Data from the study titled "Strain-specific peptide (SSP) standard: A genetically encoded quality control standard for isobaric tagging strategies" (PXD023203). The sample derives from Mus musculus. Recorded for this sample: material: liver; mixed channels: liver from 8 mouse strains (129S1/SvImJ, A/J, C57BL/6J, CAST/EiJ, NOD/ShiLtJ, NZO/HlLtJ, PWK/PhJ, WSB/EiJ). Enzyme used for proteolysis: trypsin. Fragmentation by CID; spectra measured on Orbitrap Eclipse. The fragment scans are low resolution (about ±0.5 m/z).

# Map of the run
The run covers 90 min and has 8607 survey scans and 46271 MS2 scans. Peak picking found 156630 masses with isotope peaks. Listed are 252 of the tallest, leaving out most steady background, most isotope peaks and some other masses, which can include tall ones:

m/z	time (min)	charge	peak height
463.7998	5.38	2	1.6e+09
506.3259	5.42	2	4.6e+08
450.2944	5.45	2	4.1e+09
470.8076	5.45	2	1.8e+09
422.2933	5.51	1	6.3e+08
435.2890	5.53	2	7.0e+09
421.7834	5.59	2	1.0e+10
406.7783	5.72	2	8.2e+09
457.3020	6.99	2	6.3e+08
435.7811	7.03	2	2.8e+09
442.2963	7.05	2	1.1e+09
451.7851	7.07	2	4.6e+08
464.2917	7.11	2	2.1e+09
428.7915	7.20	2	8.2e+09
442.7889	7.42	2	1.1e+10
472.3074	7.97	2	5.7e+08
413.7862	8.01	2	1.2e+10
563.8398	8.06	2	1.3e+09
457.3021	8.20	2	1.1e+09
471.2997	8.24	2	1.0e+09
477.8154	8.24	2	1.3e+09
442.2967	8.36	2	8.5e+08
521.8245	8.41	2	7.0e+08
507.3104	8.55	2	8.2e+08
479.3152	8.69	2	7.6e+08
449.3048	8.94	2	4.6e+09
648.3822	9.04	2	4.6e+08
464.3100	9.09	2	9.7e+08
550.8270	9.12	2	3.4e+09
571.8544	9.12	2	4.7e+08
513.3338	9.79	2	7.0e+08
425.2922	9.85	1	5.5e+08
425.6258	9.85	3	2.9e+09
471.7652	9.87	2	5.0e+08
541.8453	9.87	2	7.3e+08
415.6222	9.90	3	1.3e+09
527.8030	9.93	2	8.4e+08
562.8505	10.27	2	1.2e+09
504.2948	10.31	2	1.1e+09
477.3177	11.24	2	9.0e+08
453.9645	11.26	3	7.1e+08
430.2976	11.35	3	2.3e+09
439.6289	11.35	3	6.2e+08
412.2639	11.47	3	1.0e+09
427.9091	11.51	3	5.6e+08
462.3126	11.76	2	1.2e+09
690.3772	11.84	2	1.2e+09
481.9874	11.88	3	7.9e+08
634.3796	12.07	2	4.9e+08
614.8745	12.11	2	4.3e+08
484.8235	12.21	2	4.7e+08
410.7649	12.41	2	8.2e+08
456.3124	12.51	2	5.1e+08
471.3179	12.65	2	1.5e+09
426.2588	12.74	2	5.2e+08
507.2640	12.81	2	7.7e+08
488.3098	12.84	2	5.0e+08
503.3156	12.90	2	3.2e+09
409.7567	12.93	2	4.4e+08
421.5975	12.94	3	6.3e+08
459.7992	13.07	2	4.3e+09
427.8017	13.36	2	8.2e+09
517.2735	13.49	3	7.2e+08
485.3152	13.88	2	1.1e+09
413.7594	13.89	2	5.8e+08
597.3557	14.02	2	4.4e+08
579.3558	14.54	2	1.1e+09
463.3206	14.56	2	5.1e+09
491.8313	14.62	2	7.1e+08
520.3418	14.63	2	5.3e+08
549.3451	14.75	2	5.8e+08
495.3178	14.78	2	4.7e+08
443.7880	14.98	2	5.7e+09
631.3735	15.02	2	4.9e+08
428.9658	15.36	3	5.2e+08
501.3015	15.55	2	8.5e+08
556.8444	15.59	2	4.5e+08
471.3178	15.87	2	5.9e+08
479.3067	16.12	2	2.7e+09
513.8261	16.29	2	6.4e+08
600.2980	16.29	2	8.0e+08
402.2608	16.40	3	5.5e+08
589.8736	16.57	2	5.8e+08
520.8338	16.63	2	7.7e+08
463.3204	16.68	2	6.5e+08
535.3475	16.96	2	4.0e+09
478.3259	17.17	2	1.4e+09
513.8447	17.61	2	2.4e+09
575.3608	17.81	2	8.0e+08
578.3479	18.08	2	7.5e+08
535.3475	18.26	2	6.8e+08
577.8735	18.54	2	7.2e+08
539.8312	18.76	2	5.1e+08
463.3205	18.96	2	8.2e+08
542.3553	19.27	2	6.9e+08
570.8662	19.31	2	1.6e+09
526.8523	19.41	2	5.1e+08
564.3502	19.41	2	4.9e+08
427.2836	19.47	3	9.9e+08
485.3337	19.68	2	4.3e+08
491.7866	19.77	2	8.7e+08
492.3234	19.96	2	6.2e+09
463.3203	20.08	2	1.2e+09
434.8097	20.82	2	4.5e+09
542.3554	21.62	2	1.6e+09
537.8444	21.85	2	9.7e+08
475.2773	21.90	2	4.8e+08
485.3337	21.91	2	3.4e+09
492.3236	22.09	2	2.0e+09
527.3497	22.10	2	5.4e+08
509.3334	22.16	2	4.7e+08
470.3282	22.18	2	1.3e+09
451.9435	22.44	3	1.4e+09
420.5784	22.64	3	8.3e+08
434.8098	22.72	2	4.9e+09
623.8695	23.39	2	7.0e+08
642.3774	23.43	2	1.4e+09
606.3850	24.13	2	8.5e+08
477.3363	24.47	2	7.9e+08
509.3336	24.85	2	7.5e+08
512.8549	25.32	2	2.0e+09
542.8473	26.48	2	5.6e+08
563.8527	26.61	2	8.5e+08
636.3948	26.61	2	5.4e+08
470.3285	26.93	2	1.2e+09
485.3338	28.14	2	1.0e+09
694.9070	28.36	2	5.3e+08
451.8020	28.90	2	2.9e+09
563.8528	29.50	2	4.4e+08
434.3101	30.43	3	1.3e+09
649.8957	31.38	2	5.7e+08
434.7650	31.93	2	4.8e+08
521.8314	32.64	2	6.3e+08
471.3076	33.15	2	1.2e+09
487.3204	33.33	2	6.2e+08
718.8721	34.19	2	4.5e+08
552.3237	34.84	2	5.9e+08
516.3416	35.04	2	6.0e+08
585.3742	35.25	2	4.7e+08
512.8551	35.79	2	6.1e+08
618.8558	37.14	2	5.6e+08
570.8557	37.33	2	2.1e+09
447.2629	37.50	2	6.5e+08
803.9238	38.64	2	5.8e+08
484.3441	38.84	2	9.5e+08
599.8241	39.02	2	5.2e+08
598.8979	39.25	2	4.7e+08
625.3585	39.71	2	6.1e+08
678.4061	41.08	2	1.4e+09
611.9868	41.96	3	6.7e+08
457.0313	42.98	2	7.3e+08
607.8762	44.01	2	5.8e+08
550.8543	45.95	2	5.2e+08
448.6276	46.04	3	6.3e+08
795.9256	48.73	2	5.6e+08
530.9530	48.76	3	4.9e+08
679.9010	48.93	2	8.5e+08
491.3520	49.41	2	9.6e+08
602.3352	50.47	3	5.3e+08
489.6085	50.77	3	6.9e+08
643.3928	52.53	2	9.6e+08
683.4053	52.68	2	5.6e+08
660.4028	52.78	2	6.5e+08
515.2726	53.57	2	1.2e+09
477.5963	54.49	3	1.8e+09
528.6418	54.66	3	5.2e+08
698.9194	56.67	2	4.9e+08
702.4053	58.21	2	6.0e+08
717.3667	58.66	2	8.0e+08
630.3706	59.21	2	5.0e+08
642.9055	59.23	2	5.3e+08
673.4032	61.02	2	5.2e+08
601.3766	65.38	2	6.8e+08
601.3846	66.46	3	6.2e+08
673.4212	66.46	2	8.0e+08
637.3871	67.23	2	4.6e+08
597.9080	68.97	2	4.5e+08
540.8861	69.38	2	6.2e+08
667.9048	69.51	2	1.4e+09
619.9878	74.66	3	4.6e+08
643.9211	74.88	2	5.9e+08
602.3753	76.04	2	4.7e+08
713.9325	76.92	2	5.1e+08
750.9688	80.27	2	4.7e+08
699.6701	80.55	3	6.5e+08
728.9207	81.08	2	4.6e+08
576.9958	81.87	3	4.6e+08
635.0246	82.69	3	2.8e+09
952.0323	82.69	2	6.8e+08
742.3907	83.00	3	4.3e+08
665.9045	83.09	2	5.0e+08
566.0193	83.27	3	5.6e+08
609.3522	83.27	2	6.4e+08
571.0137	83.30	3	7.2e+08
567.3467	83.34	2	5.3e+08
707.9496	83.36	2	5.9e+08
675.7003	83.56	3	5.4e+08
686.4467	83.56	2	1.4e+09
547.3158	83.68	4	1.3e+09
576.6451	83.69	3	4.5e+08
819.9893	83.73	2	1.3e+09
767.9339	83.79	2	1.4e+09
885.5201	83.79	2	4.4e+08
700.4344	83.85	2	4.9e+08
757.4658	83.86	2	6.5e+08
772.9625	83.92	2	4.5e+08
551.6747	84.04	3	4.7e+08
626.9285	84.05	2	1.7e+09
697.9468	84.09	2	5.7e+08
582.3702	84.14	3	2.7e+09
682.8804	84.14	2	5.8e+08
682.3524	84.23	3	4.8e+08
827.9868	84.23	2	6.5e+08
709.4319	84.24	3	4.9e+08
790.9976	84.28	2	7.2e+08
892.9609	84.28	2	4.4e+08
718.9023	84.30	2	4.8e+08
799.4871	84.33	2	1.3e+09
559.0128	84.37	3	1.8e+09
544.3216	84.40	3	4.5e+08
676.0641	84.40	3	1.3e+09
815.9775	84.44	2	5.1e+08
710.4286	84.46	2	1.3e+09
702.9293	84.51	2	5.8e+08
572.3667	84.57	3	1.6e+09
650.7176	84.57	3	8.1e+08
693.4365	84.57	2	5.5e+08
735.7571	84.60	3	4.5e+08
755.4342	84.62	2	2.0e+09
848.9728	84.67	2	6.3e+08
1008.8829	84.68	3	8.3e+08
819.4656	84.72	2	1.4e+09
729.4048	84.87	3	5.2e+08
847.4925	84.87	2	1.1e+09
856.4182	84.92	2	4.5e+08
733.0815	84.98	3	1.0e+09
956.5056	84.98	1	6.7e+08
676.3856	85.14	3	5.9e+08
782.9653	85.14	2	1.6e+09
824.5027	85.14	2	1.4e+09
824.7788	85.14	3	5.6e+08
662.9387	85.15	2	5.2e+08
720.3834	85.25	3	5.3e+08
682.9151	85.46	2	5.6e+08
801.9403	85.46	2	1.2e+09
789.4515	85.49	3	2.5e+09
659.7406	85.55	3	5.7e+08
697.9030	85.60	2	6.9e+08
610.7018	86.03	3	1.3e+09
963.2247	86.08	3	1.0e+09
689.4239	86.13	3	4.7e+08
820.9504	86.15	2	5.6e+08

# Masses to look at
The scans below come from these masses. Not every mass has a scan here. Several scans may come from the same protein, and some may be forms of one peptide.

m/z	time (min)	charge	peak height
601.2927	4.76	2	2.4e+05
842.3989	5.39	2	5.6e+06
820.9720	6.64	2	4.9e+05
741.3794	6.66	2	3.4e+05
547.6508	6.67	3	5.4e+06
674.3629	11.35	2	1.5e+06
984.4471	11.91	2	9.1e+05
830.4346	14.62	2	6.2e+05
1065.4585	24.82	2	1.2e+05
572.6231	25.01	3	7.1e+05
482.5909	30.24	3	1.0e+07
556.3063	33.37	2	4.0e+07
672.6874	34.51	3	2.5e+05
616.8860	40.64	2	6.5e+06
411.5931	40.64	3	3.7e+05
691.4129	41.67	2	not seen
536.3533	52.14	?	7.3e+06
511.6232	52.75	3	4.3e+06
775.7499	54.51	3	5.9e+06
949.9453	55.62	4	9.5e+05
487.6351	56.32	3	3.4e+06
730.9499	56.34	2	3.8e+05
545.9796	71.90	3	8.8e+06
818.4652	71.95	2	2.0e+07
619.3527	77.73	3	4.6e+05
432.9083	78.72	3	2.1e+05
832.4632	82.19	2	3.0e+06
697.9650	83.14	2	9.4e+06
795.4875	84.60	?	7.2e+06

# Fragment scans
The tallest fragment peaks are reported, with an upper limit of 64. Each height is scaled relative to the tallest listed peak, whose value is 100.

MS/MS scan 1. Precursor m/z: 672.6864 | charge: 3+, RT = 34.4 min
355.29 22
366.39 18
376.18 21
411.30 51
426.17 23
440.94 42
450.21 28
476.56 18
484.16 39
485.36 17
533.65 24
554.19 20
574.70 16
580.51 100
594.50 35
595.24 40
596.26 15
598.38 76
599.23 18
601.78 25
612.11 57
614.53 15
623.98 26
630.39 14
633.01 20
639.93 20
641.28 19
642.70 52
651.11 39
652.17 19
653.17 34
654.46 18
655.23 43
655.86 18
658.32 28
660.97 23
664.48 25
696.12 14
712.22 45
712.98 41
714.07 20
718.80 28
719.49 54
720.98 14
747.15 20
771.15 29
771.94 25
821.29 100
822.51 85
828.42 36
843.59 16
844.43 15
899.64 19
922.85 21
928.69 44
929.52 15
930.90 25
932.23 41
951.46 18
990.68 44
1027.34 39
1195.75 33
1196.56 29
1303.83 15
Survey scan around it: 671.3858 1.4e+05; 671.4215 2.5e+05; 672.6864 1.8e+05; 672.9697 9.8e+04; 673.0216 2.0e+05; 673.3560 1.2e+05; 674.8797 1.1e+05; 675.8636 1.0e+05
Ions assigned: 426.17 -> y4, 580.51 -> y6, 411.30 -> y9 2+, 653.17 -> y14 2+, 376.18 -> b1, 641.28 -> b4, 951.46 -> b8, 1195.75 -> b10, 598.38 -> b10 2+, 718.80 -> b13 2+, 533.65 -> y11 2+ or b9 2+, 821.29 -> y9 or y18 2+, 1196.56 -> b10 isotope
First choice: (+304.21)-APPAAPAADEPGSPGGPPR, 90%

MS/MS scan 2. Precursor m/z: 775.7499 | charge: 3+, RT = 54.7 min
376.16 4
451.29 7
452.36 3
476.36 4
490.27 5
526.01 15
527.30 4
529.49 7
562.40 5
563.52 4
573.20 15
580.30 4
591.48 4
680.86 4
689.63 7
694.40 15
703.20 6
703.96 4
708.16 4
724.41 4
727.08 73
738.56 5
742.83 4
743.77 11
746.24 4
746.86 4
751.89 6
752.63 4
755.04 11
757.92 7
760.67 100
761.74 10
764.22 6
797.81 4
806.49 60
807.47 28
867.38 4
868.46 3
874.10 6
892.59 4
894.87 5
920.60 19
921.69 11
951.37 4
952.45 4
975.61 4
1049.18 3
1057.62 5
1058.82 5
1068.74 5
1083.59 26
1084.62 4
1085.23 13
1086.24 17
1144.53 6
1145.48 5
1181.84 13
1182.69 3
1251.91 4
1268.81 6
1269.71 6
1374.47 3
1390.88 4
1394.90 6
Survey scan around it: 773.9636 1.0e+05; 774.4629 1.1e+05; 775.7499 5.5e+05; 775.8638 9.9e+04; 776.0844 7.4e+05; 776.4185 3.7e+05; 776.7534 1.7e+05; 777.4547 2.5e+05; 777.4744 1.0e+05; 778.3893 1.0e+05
Ions assigned: 451.29 -> y1, 580.30 -> y2, 806.49 -> y4, 920.60 -> y5, 1057.62 -> y6, 1144.53 -> y7, 573.20 -> y7 2+, 975.61 -> y15 2+, 376.16 -> b1, 1068.74 -> b8, 1181.84 -> b9, 591.48 -> b9 2+, 1268.81 -> b10, 760.67 -> b12 2+, 562.40 -> y2-H2O, 952.45 -> b7-NH3, 526.01 -> b8-H2O 2+, 694.40 -> b11-H2O 2+, 807.47 -> y4 isotope, 921.69 -> y5 isotope, 1145.48 -> y7 isotope, 1182.69 -> b9 isotope
First choice: (+304.21)-ASGNYATVISHNPET(+27.99)K(+304.21), 90%

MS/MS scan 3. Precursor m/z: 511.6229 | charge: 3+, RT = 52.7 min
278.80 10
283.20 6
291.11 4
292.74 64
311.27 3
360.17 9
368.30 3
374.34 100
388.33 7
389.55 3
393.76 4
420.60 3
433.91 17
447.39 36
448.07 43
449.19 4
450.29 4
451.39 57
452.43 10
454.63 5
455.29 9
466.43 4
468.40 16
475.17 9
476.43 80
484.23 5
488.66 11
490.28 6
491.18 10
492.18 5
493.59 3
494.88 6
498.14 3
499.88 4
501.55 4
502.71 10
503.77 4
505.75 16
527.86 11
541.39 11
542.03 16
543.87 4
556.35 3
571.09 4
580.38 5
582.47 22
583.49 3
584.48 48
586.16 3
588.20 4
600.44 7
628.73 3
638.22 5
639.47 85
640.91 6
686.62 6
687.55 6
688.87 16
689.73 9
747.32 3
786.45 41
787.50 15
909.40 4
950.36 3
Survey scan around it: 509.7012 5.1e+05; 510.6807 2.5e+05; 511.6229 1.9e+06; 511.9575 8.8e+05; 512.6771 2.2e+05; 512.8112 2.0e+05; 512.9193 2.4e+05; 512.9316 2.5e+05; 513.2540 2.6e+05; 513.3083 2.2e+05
Ions assigned: 451.39 -> y1, 582.47 -> y2, 639.47 -> y3, 786.45 -> y4, 475.17 -> y5 2+, 543.87 -> y6 2+, 447.39 -> b2, 584.48 -> b3, 292.74 -> b3 2+, 374.34 -> b4 2+, 448.07 -> b5 2+, 476.43 -> b6 2+, 542.03 -> b7 2+, 505.75 -> precursor-H2O 3+, 452.43 -> y1 isotope, 583.49 -> y2 isotope, 787.50 -> y4 isotope
First choice: (+304.21)-AAHYFGMK(+304.21), 99%

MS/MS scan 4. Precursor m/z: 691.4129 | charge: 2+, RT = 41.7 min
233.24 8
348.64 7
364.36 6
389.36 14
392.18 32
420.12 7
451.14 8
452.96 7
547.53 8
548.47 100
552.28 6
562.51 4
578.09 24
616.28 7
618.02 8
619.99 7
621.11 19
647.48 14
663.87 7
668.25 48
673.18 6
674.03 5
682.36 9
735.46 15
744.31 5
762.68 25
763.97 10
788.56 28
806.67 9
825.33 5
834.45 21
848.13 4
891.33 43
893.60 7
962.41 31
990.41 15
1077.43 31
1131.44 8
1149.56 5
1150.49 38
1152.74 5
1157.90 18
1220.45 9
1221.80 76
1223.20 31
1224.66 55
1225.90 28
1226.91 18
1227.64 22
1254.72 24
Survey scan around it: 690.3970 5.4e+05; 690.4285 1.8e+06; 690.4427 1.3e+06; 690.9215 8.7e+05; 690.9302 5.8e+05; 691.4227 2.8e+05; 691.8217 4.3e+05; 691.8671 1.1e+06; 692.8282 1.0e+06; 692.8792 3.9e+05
Ions assigned: 451.14 -> y1, 548.47 -> y2, 647.48 -> y3, 762.68 -> y4, 891.33 -> y5, 990.41 -> y6, 392.18 -> b1, 735.46 -> b4, 834.45 -> b5, 744.31 -> y4-H2O, 364.36 -> a1, 682.36 -> precursor-H2O 2+
First choice: (+304.21)-SVES(+27.99)VPK(+304.21), 90%

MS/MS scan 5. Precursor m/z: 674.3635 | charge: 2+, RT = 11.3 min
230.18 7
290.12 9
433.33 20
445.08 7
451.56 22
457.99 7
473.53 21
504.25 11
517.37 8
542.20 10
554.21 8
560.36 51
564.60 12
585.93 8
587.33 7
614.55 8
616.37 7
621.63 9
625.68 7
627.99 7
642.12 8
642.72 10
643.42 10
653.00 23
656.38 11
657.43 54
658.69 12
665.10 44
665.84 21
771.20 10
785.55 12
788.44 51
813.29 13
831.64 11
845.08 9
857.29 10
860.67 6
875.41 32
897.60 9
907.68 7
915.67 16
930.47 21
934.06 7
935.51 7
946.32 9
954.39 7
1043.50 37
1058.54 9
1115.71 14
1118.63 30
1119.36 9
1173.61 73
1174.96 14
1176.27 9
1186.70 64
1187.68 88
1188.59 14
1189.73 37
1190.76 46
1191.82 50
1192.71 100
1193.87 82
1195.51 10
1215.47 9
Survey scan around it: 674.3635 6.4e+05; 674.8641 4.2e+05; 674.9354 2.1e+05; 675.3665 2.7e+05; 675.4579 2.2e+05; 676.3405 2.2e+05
Ions assigned: 290.12 -> y2, 517.37 -> y4, 788.44 -> y7, 875.41 -> y8, 560.36 -> b3, 657.43 -> b4, 930.47 -> b7, 1058.54 -> b8, 1173.61 -> b9, 587.33 -> y5-NH3, 665.10 -> precursor-H2O 2+
First choice: (+304.21)-PASPSSVQDR, 99%

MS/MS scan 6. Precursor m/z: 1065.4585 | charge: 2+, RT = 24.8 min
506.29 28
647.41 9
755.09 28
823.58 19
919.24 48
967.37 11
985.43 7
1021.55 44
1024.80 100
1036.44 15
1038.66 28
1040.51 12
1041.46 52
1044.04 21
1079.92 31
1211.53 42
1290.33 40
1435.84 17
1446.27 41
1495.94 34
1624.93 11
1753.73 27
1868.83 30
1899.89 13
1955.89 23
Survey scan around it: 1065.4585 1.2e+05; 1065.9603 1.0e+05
Ions assigned: 506.29 -> y4, 919.24 -> y8, 823.58 -> b4, 967.37 -> b6, 1211.53 -> b8, 1495.94 -> b11, 1624.93 -> b12, 1753.73 -> b13, 1868.83 -> b14, 1955.89 -> b15
First choice: (+304.21)-MEEEGSEDNGLEEDSR, 99%

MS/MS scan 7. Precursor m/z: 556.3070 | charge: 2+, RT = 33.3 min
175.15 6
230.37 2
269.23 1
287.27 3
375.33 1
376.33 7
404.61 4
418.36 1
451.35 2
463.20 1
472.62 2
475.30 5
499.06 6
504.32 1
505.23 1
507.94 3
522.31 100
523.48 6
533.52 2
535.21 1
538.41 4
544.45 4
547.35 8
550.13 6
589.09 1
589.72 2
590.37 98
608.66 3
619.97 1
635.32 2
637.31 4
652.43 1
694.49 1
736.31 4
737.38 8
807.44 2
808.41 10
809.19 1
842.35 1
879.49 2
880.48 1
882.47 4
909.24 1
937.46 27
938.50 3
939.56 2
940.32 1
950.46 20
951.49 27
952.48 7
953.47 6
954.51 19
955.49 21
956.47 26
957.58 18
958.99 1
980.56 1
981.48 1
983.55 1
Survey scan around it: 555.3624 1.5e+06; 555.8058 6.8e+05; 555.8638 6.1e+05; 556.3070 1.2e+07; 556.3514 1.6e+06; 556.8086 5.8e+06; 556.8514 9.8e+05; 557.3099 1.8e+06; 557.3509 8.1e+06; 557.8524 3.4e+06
Ions assigned: 175.15 -> y1, 522.31 -> y4, 637.31 -> y5, 736.31 -> y6, 376.33 -> b1, 475.30 -> b2, 590.37 -> b3, 737.38 -> b4, 808.41 -> b5, 937.46 -> b6, 287.27 -> y2-NH3, 547.35 -> precursor-H2O 2+, 523.48 -> y4 isotope, 938.50 -> b6 isotope
First choice: (+304.21)-AVDFAER, 99%

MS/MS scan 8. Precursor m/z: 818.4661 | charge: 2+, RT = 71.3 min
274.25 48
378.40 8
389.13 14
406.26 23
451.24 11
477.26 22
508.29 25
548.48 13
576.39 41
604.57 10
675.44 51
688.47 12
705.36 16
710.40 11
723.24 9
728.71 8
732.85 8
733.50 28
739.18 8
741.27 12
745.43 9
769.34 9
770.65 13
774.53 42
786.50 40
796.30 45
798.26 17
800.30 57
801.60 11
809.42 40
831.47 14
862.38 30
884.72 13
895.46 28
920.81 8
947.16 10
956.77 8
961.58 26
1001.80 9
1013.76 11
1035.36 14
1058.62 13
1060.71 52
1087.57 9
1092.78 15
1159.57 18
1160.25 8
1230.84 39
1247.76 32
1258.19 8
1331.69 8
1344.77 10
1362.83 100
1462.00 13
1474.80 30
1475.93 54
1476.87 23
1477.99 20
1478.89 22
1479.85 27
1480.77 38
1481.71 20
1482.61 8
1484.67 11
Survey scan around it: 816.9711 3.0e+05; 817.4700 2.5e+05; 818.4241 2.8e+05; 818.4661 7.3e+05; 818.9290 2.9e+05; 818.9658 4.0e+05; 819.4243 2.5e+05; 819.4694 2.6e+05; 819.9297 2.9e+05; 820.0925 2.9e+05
Ions assigned: 274.25 -> y2, 389.13 -> y3, 862.38 -> y8, 961.58 -> y9, 1060.71 -> y10, 1159.57 -> y11, 1230.84 -> y12, 406.26 -> b1, 477.26 -> b2, 576.39 -> b3, 675.44 -> b4, 774.53 -> b5, 831.47 -> b6, 1247.76 -> b10, 1362.83 -> b11, 1013.76 -> b8-H2O, 1344.77 -> b11-H2O, 378.40 -> a1, 548.48 -> a3, 809.42 -> precursor-H2O 2+
First choice: (+304.21)-TAVVVGTVTDDVR, 99%

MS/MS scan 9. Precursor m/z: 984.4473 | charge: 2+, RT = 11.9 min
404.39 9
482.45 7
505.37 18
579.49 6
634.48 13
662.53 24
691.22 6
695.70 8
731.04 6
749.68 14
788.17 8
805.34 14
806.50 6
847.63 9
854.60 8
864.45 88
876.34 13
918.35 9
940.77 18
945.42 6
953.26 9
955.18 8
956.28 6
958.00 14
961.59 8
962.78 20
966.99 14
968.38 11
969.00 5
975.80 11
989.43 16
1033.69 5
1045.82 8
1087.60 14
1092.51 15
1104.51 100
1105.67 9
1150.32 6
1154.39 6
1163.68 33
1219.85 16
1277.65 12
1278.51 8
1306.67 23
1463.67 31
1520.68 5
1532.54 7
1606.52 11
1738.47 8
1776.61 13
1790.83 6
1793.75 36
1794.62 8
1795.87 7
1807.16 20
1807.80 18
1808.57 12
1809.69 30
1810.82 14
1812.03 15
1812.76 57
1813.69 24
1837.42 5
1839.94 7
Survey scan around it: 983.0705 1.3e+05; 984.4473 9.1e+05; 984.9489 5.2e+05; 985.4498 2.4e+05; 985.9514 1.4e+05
Ions assigned: 404.39 -> y4, 691.22 -> y7, 805.34 -> y8, 876.34 -> y9, 989.43 -> y10, 1104.51 -> y11, 1306.67 -> y13, 1606.52 -> y16, 662.53 -> b4, 864.45 -> b6, 1092.51 -> b8, 1163.68 -> b9, 1277.65 -> b10, 1463.67 -> b12, 1793.75 -> b16, 1087.60 -> y11-NH3, 1532.54 -> y15-NH3, 961.59 -> b7-H2O, 505.37 -> y5 or a3, 634.48 -> y6 or a4, 975.80 -> precursor-H2O 2+, 806.50 -> y8 isotope, 1105.67 -> y11 isotope, 1278.51 -> b10 isotope, 1794.62 -> b16 isotope
First choice: (+304.21)-GGNESDDLANGETGGDR, 99%

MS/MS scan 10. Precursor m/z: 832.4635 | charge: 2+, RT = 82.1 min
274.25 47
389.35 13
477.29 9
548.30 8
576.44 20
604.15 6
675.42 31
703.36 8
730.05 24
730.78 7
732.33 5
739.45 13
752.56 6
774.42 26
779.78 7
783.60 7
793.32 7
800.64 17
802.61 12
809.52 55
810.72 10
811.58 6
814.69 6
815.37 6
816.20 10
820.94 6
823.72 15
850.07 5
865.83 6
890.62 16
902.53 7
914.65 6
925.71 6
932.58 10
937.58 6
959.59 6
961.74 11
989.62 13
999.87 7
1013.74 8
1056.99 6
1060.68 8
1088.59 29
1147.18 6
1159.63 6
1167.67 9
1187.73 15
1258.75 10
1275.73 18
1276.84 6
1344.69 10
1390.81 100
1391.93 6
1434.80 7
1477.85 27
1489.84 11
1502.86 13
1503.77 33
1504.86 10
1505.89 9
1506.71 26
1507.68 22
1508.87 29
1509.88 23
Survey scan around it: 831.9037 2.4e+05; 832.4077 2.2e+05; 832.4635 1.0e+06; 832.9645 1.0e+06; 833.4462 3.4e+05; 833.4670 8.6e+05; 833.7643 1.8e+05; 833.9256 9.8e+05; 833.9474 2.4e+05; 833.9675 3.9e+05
Relative to scan 8, this peptide measures about 27.99 Da heavier. The peaks in common include scan 8's b2, b3, b4, y2 and y3. Moved by the same mass: scan 8's b10 to 1275.73, b11 to 1390.81, y8 to 890.62, y9 to 989.62, y10 to 1088.59.
Ions assigned: 274.25 -> y2, 389.35 -> y3, 732.33 -> y6, 890.62 -> y8, 989.62 -> y9, 1088.59 -> y10, 1187.73 -> y11, 1258.75 -> y12, 477.29 -> b2, 576.44 -> b3, 675.42 -> b4, 932.58 -> b7, 1275.73 -> b10, 1390.81 -> b11, 1489.84 -> b12, 815.37 -> y7-H2O, 914.65 -> b7-H2O, 1013.74 -> b8-H2O, 548.30 -> a3, 823.72 -> precursor-H2O 2+, 1276.84 -> b10 isotope, 1391.93 -> b11 isotope
First choice: (+304.21)-TAVVVGTVT(+27.99)DDVR, 85%

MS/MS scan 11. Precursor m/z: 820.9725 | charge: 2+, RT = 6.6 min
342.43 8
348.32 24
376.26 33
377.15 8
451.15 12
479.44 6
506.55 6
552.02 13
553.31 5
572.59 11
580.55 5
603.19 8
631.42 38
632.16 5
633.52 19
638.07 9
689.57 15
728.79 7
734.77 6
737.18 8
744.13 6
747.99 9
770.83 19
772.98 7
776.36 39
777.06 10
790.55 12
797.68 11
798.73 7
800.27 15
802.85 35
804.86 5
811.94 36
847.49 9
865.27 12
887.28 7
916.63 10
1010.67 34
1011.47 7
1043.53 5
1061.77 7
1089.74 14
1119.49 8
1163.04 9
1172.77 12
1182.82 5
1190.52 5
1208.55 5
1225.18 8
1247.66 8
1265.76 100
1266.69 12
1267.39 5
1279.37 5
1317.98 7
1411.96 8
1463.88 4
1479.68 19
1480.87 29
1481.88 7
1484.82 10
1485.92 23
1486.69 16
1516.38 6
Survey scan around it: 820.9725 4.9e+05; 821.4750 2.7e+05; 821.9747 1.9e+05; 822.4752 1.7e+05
Ions assigned: 451.15 -> y1, 689.57 -> y3, 776.36 -> y4, 1010.67 -> y6, 1265.76 -> y9, 633.52 -> y9 2+, 376.26 -> b1, 631.42 -> b4, 865.27 -> b6, 1089.74 -> b8, 1190.52 -> b9, 1247.66 -> y9-H2O, 847.49 -> b6-H2O, 1172.77 -> b9-H2O, 348.32 -> a1, 811.94 -> precursor-H2O 2+, 377.15 -> b1 isotope, 1266.69 -> y9 isotope
First choice: (+304.21)-APGTPHSHTK(+304.21), 99%

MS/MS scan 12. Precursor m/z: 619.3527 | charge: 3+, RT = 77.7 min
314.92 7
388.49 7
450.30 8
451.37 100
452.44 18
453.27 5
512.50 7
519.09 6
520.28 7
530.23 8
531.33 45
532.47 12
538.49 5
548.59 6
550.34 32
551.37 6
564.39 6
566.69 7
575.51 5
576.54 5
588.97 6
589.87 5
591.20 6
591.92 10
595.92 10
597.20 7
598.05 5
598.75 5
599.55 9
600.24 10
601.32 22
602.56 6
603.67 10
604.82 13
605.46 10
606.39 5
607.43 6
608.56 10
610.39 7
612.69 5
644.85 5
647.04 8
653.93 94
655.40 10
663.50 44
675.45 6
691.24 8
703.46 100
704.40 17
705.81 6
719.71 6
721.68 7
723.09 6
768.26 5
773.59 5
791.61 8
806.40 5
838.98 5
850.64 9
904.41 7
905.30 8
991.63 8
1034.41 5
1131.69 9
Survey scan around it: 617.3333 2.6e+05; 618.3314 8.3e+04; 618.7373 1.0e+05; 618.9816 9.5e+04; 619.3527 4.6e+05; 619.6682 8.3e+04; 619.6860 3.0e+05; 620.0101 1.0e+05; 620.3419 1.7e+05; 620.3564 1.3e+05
Ions assigned: 451.37 -> y1, 550.34 -> y2, 655.40 -> y9 2+, 791.61 -> b4, 991.63 -> b6, 653.93 -> b9 2+, 703.46 -> b10 2+, 530.23 -> b2-NH3, 452.44 -> y1 isotope, 551.37 -> y2 isotope
First choice: (+304.21)-QNMILSDEAVK(+304.21), 99%

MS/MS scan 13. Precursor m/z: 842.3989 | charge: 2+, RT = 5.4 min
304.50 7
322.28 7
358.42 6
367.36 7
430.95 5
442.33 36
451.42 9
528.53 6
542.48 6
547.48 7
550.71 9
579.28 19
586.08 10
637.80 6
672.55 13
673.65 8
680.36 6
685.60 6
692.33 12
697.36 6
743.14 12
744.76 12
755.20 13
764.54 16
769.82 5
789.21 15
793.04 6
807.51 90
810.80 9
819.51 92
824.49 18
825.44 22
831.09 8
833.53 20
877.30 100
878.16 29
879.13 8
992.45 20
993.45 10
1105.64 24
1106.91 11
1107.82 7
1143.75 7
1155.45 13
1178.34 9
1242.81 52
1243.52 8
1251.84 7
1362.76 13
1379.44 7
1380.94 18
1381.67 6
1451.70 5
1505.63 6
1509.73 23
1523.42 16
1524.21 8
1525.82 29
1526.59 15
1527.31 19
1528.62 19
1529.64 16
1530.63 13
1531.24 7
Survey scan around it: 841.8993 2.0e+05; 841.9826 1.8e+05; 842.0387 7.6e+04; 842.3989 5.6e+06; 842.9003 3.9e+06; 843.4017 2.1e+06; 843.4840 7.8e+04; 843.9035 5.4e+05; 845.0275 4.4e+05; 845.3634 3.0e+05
Ions assigned: 877.30 -> y7, 992.45 -> y8, 1105.64 -> y9, 1242.81 -> y10, 442.33 -> b1, 579.28 -> b2, 692.33 -> b3, 807.51 -> b4, 1251.84 -> b8, 1380.94 -> b9, 1509.73 -> b10, 1362.76 -> b9-H2O, 833.53 -> precursor-H2O 2+, 878.16 -> y7 isotope
First choice: (+304.21)-HHLDGET(+27.99)EEER, 85%

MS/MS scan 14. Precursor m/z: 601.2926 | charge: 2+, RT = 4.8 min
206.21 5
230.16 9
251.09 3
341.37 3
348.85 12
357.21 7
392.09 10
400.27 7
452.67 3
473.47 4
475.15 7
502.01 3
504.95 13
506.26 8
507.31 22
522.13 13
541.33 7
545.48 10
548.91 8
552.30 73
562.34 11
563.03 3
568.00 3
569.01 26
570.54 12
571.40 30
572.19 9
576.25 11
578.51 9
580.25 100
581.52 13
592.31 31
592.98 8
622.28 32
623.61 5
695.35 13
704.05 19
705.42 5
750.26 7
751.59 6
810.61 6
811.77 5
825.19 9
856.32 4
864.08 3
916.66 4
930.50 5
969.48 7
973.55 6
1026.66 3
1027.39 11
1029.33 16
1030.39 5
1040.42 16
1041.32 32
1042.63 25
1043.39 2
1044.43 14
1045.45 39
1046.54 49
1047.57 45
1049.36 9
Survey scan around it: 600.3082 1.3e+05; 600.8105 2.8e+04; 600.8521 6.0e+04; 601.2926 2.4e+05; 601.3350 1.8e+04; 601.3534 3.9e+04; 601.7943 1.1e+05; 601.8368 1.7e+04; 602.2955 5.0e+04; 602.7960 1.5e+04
Ions assigned: 580.25 -> y4, 695.35 -> y5, 392.09 -> b1, 507.31 -> b2, 622.28 -> b3, 750.26 -> b4, 1027.39 -> b6, 592.31 -> precursor-H2O 2+
First choice: (+304.21)-SDDQNYR, 99%

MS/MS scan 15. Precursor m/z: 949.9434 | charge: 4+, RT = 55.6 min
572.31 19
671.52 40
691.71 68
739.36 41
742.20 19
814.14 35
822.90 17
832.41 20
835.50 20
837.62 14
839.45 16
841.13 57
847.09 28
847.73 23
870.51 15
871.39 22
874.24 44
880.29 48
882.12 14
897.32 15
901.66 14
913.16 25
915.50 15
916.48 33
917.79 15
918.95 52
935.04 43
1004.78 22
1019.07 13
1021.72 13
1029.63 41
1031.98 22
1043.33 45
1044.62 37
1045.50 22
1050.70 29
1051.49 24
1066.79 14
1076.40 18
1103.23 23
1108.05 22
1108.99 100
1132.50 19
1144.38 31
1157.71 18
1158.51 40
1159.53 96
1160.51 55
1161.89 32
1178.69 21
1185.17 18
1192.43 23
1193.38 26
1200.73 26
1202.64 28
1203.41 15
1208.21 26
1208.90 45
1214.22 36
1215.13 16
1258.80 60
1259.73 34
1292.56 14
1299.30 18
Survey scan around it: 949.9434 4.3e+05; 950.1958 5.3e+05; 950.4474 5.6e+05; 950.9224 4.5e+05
Ions assigned: 572.31 -> y5, 671.52 -> y6, 915.50 -> y8, 1044.62 -> y9, 1159.53 -> y10, 1258.80 -> y11, 742.20 -> y13 2+, 691.71 -> b6 2+, 1050.70 -> b12 2+, 1108.05 -> b13 2+, 739.36 -> b13 3+, 1157.71 -> b14 2+, 847.09 -> b16 3+, 1132.50 -> b24 3+, 1208.21 -> y21 2+ or b26 3+, 1045.50 -> y9 isotope, 1160.51 -> y10 isotope, 1259.73 -> y11 isotope
First choice: (+304.21)-REDK(+304.21)EDEDDEDDDVSHVDEEDVLGVQR with an M+1 precursor, 85%

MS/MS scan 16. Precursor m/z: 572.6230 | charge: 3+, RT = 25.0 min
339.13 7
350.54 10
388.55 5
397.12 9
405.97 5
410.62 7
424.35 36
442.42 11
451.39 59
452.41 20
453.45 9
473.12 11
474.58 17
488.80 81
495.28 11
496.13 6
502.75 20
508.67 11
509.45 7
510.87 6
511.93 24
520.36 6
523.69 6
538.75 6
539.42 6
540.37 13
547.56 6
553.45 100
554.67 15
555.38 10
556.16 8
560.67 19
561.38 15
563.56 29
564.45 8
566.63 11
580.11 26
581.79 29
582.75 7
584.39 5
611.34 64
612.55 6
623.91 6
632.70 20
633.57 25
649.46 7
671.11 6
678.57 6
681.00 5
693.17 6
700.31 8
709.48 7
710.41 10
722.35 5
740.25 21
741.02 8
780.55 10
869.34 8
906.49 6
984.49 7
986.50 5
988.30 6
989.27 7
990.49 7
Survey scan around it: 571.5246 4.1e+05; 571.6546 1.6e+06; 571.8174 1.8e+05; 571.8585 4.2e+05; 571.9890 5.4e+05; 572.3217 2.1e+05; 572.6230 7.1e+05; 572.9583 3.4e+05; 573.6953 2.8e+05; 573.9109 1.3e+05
Ions assigned: 451.39 -> y1, 611.34 -> y3, 740.25 -> y4, 869.34 -> y5, 508.67 -> y6 2+, 442.42 -> b1, 700.31 -> b3, 424.35 -> b4 2+, 488.80 -> b5 2+, 553.45 -> b6 2+, 581.79 -> b7 2+, 633.57 -> b8 2+, 452.41 -> y1 isotope
First choice: (+304.21)-HEEFEEGCK(+304.21), 99%

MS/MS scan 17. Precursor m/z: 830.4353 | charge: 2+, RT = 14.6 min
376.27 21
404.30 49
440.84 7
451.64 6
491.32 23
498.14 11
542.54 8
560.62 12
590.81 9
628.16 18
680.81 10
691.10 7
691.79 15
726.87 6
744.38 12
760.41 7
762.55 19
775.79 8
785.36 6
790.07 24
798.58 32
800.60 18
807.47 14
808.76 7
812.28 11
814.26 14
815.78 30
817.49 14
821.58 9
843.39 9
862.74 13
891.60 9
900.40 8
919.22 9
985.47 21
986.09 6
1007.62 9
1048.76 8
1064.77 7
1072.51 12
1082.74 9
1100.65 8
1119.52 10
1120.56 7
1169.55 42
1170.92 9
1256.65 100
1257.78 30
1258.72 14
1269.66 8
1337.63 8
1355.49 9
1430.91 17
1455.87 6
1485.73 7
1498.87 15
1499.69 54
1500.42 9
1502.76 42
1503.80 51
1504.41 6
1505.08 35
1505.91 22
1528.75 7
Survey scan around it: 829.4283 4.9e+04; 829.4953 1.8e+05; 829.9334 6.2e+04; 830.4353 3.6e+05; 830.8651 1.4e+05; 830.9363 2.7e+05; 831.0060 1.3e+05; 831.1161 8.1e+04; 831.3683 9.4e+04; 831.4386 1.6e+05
Ions assigned: 760.41 -> y7, 817.49 -> y8, 985.47 -> y10, 1072.51 -> y11, 1169.55 -> y12, 1256.65 -> y13, 404.30 -> b1, 491.32 -> b2, 843.39 -> b6, 900.40 -> b7, 1269.66 -> b11, 1485.73 -> b13, 376.27 -> a1, 744.38 -> a5, 821.58 -> precursor-H2O 2+, 1257.78 -> y13 isotope
First choice: (+304.21)-VSPSPAGPQGSSER, 99%

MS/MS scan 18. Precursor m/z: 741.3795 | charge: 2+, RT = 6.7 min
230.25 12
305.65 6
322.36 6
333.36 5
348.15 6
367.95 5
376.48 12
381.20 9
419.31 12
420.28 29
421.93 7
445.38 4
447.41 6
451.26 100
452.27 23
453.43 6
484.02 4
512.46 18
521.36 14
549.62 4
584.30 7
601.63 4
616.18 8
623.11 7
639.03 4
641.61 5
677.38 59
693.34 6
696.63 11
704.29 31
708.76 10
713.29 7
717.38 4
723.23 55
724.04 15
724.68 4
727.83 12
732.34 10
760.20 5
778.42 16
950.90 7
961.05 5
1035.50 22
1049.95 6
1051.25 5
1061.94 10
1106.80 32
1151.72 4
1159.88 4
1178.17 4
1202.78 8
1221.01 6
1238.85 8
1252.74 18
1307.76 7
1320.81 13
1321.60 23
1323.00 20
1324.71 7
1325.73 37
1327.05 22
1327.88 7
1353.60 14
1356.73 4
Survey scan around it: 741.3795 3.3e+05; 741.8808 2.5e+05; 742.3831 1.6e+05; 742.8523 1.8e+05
Ions assigned: 333.36 -> y3, 521.36 -> y5, 778.42 -> y8, 1035.50 -> y11, 1106.80 -> y12, 376.48 -> b1, 447.41 -> b2, 704.29 -> b5, 1307.76 -> b12, 1202.78 -> b11-H2O, 419.31 -> a2, 732.34 -> precursor-H2O 2+
First choice: (+304.21)-AAGAEGAESTASR, 99%

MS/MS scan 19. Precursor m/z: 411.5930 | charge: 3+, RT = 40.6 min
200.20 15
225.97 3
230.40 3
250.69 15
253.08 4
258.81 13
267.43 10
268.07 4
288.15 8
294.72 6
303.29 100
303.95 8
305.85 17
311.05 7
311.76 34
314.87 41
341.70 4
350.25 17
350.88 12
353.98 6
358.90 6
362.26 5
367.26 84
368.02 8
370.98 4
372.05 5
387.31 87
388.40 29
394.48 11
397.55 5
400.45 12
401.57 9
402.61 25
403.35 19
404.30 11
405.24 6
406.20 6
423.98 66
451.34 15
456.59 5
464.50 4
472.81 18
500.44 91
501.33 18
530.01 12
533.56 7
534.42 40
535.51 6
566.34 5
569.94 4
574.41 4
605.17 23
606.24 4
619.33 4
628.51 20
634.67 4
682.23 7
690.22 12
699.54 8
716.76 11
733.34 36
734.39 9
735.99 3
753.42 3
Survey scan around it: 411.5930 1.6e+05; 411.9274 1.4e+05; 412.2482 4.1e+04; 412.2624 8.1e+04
Ions assigned: 288.15 -> y2, 387.31 -> y3, 500.44 -> y4, 250.69 -> y4 2+, 628.51 -> y5, 314.87 -> y5 2+, 699.54 -> y6, 350.25 -> y6 2+, 534.42 -> b2, 733.34 -> b4, 367.26 -> b4 2+, 423.98 -> b5 2+, 530.01 -> b7 2+, 388.40 -> y3 isotope, 501.33 -> y4 isotope, 535.51 -> b2 isotope, 734.39 -> b4 isotope
First choice: (+304.21)-TQAQIVLR, 99%

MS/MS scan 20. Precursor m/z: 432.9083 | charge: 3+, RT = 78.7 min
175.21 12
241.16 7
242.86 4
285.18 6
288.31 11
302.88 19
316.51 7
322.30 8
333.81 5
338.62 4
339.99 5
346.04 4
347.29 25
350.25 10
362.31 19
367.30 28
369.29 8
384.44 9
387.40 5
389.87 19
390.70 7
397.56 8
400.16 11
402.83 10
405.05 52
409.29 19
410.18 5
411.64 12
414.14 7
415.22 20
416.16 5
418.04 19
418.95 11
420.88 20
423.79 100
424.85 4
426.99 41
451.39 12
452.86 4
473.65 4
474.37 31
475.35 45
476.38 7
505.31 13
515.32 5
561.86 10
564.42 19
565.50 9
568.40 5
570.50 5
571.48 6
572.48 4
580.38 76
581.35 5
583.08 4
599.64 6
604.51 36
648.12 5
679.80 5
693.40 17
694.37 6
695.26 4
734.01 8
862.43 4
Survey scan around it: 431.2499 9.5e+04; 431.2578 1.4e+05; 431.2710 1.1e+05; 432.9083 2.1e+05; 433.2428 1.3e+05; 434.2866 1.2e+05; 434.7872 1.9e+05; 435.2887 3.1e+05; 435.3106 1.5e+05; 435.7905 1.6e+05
Ions assigned: 175.21 -> y1, 288.31 -> y2, 564.42 -> y4, 693.40 -> y5, 347.29 -> y5 2+, 411.64 -> y6 2+, 362.31 -> b1, 475.35 -> b2, 604.51 -> b3, 302.88 -> b3 2+, 367.30 -> b4 2+, 505.31 -> b6 2+, 561.86 -> b7 2+, 402.83 -> y6-H2O 2+, 426.99 -> precursor-H2O 3+, 476.38 -> b2 isotope, 565.50 -> y4 isotope, 694.37 -> y5 isotope
First choice: (+304.21)-GLEEEFLR, 99%

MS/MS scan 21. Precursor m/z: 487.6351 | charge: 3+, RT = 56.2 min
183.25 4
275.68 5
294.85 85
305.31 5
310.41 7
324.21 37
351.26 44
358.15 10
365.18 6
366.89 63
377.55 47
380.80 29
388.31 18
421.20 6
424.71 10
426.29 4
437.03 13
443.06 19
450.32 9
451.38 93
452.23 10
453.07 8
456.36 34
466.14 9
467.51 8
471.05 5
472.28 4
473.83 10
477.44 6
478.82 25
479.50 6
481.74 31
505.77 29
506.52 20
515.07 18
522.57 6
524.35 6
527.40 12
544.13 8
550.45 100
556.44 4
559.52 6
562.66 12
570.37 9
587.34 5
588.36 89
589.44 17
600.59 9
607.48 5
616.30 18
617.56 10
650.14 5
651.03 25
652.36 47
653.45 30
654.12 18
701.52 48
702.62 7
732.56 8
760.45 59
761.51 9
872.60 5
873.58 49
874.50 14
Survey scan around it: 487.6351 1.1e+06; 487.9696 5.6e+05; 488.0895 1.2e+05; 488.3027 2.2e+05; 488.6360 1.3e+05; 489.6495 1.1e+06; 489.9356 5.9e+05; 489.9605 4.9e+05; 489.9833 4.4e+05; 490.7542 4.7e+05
Ions assigned: 451.38 -> y1, 588.36 -> y2, 294.85 -> y2 2+, 701.52 -> y3, 351.26 -> y3 2+, 456.36 -> y5 2+, 550.45 -> b2, 760.45 -> b4, 380.80 -> b4 2+, 873.58 -> b5, 505.77 -> b6 2+, 570.37 -> y2-H2O, 481.74 -> precursor-H2O 3+, 452.23 -> y1 isotope, 589.44 -> y2 isotope, 702.62 -> y3 isotope, 761.51 -> b4 isotope, 874.50 -> b5 isotope
First choice: (+304.21)-MNPIIHK(+304.21), 95%

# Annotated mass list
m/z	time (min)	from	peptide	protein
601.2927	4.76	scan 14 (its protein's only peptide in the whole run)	(+304.21)-SDDQNYR	Arhgap42 (rests on one peptide)
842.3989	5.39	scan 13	(+304.21)-HHLDGET(+27.99)EEER	Gstm1
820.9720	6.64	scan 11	(+304.21)-APGTPHSHTK(+304.21)	Rpl18
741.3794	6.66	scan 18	(+304.21)-AAGAEGAESTASR	Nhsl3
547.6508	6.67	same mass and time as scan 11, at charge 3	(+304.21)-APGTPHSHTK(+304.21)	Rpl18
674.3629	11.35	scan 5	(+304.21)-PASPSSVQDR	Mia3
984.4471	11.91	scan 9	(+304.21)-GGNESDDLANGETGGDR	Mia3
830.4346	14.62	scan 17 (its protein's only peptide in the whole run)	(+304.21)-VSPSPAGPQGSSER	Parp12 (rests on one peptide)
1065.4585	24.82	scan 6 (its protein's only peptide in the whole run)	(+304.21)-MEEEGSEDNGLEEDSR	Safb2 (rests on one peptide)
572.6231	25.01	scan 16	(+304.21)-HEEFEEGCK(+304.21)	Glod4
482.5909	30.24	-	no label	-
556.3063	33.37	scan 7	(+304.21)-AVDFAER	Rpl8
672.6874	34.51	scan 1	(+304.21)-APPAAPAADEPGSPGGPPR	Nhsl3
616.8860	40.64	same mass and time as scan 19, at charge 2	(+304.21)-TQAQIVLR	Akr1d1
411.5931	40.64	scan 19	(+304.21)-TQAQIVLR	Akr1d1
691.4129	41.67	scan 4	(+304.21)-SVES(+27.99)VPK(+304.21)	Adh5
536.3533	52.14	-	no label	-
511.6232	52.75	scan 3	(+304.21)-AAHYFGMK(+304.21)	Sgpl1
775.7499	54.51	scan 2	(+304.21)-ASGNYATVISHNPET(+27.99)K(+304.21)	Rpl8
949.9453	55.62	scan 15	(+304.21)-REDK(+304.21)EDEDDEDDDVSHVDEEDVLGVQR with an M+1 precursor	Pex14
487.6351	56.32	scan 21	(+304.21)-MNPIIHK(+304.21)	Tdo2
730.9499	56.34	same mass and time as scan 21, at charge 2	(+304.21)-MNPIIHK(+304.21)	Tdo2
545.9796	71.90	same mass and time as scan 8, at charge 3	(+304.21)-TAVVVGTVTDDVR	Rpl18
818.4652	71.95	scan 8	(+304.21)-TAVVVGTVTDDVR	Rpl18
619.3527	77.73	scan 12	(+304.21)-QNMILSDEAVK(+304.21)	Mia3
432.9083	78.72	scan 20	(+304.21)-GLEEEFLR	Tdo2
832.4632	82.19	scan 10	(+304.21)-TAVVVGTVT(+27.99)DDVR	Rpl18
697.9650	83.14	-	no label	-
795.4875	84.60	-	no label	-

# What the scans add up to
- Scans 1 and 18: 2 peptides of Isoform 2 of NHS-like protein 3 (Nhsl3, A2A7S8-2). These scans cover residues 5-23 and 47-59 of its 1070 residues.
- Scans 2 and 7: 2 peptides of Large ribosomal subunit protein uL2 (Rpl8, P62918). These scans cover residues 31-37 and 129-144 of its 257 residues.
- Scans 5, 9 and 12: 3 peptides of Transport and Golgi organization protein 1 homolog (Mia3, Q8BI84). These scans cover residues 1281-1291, 1454-1470 and 1913-1922 of its 1930 residues.
- Scans 8, 10 and 11: 2 peptides of Large ribosomal subunit protein eL18 (Rpl18, P35980). These scans cover residues 79-91 and 155-164 of its 188 residues.
- Scans 20 and 21: 2 peptides of Tryptophan 2,3-dioxygenase (Tdo2, P48776). These scans cover residues 233-240 and 381-387 of its 406 residues.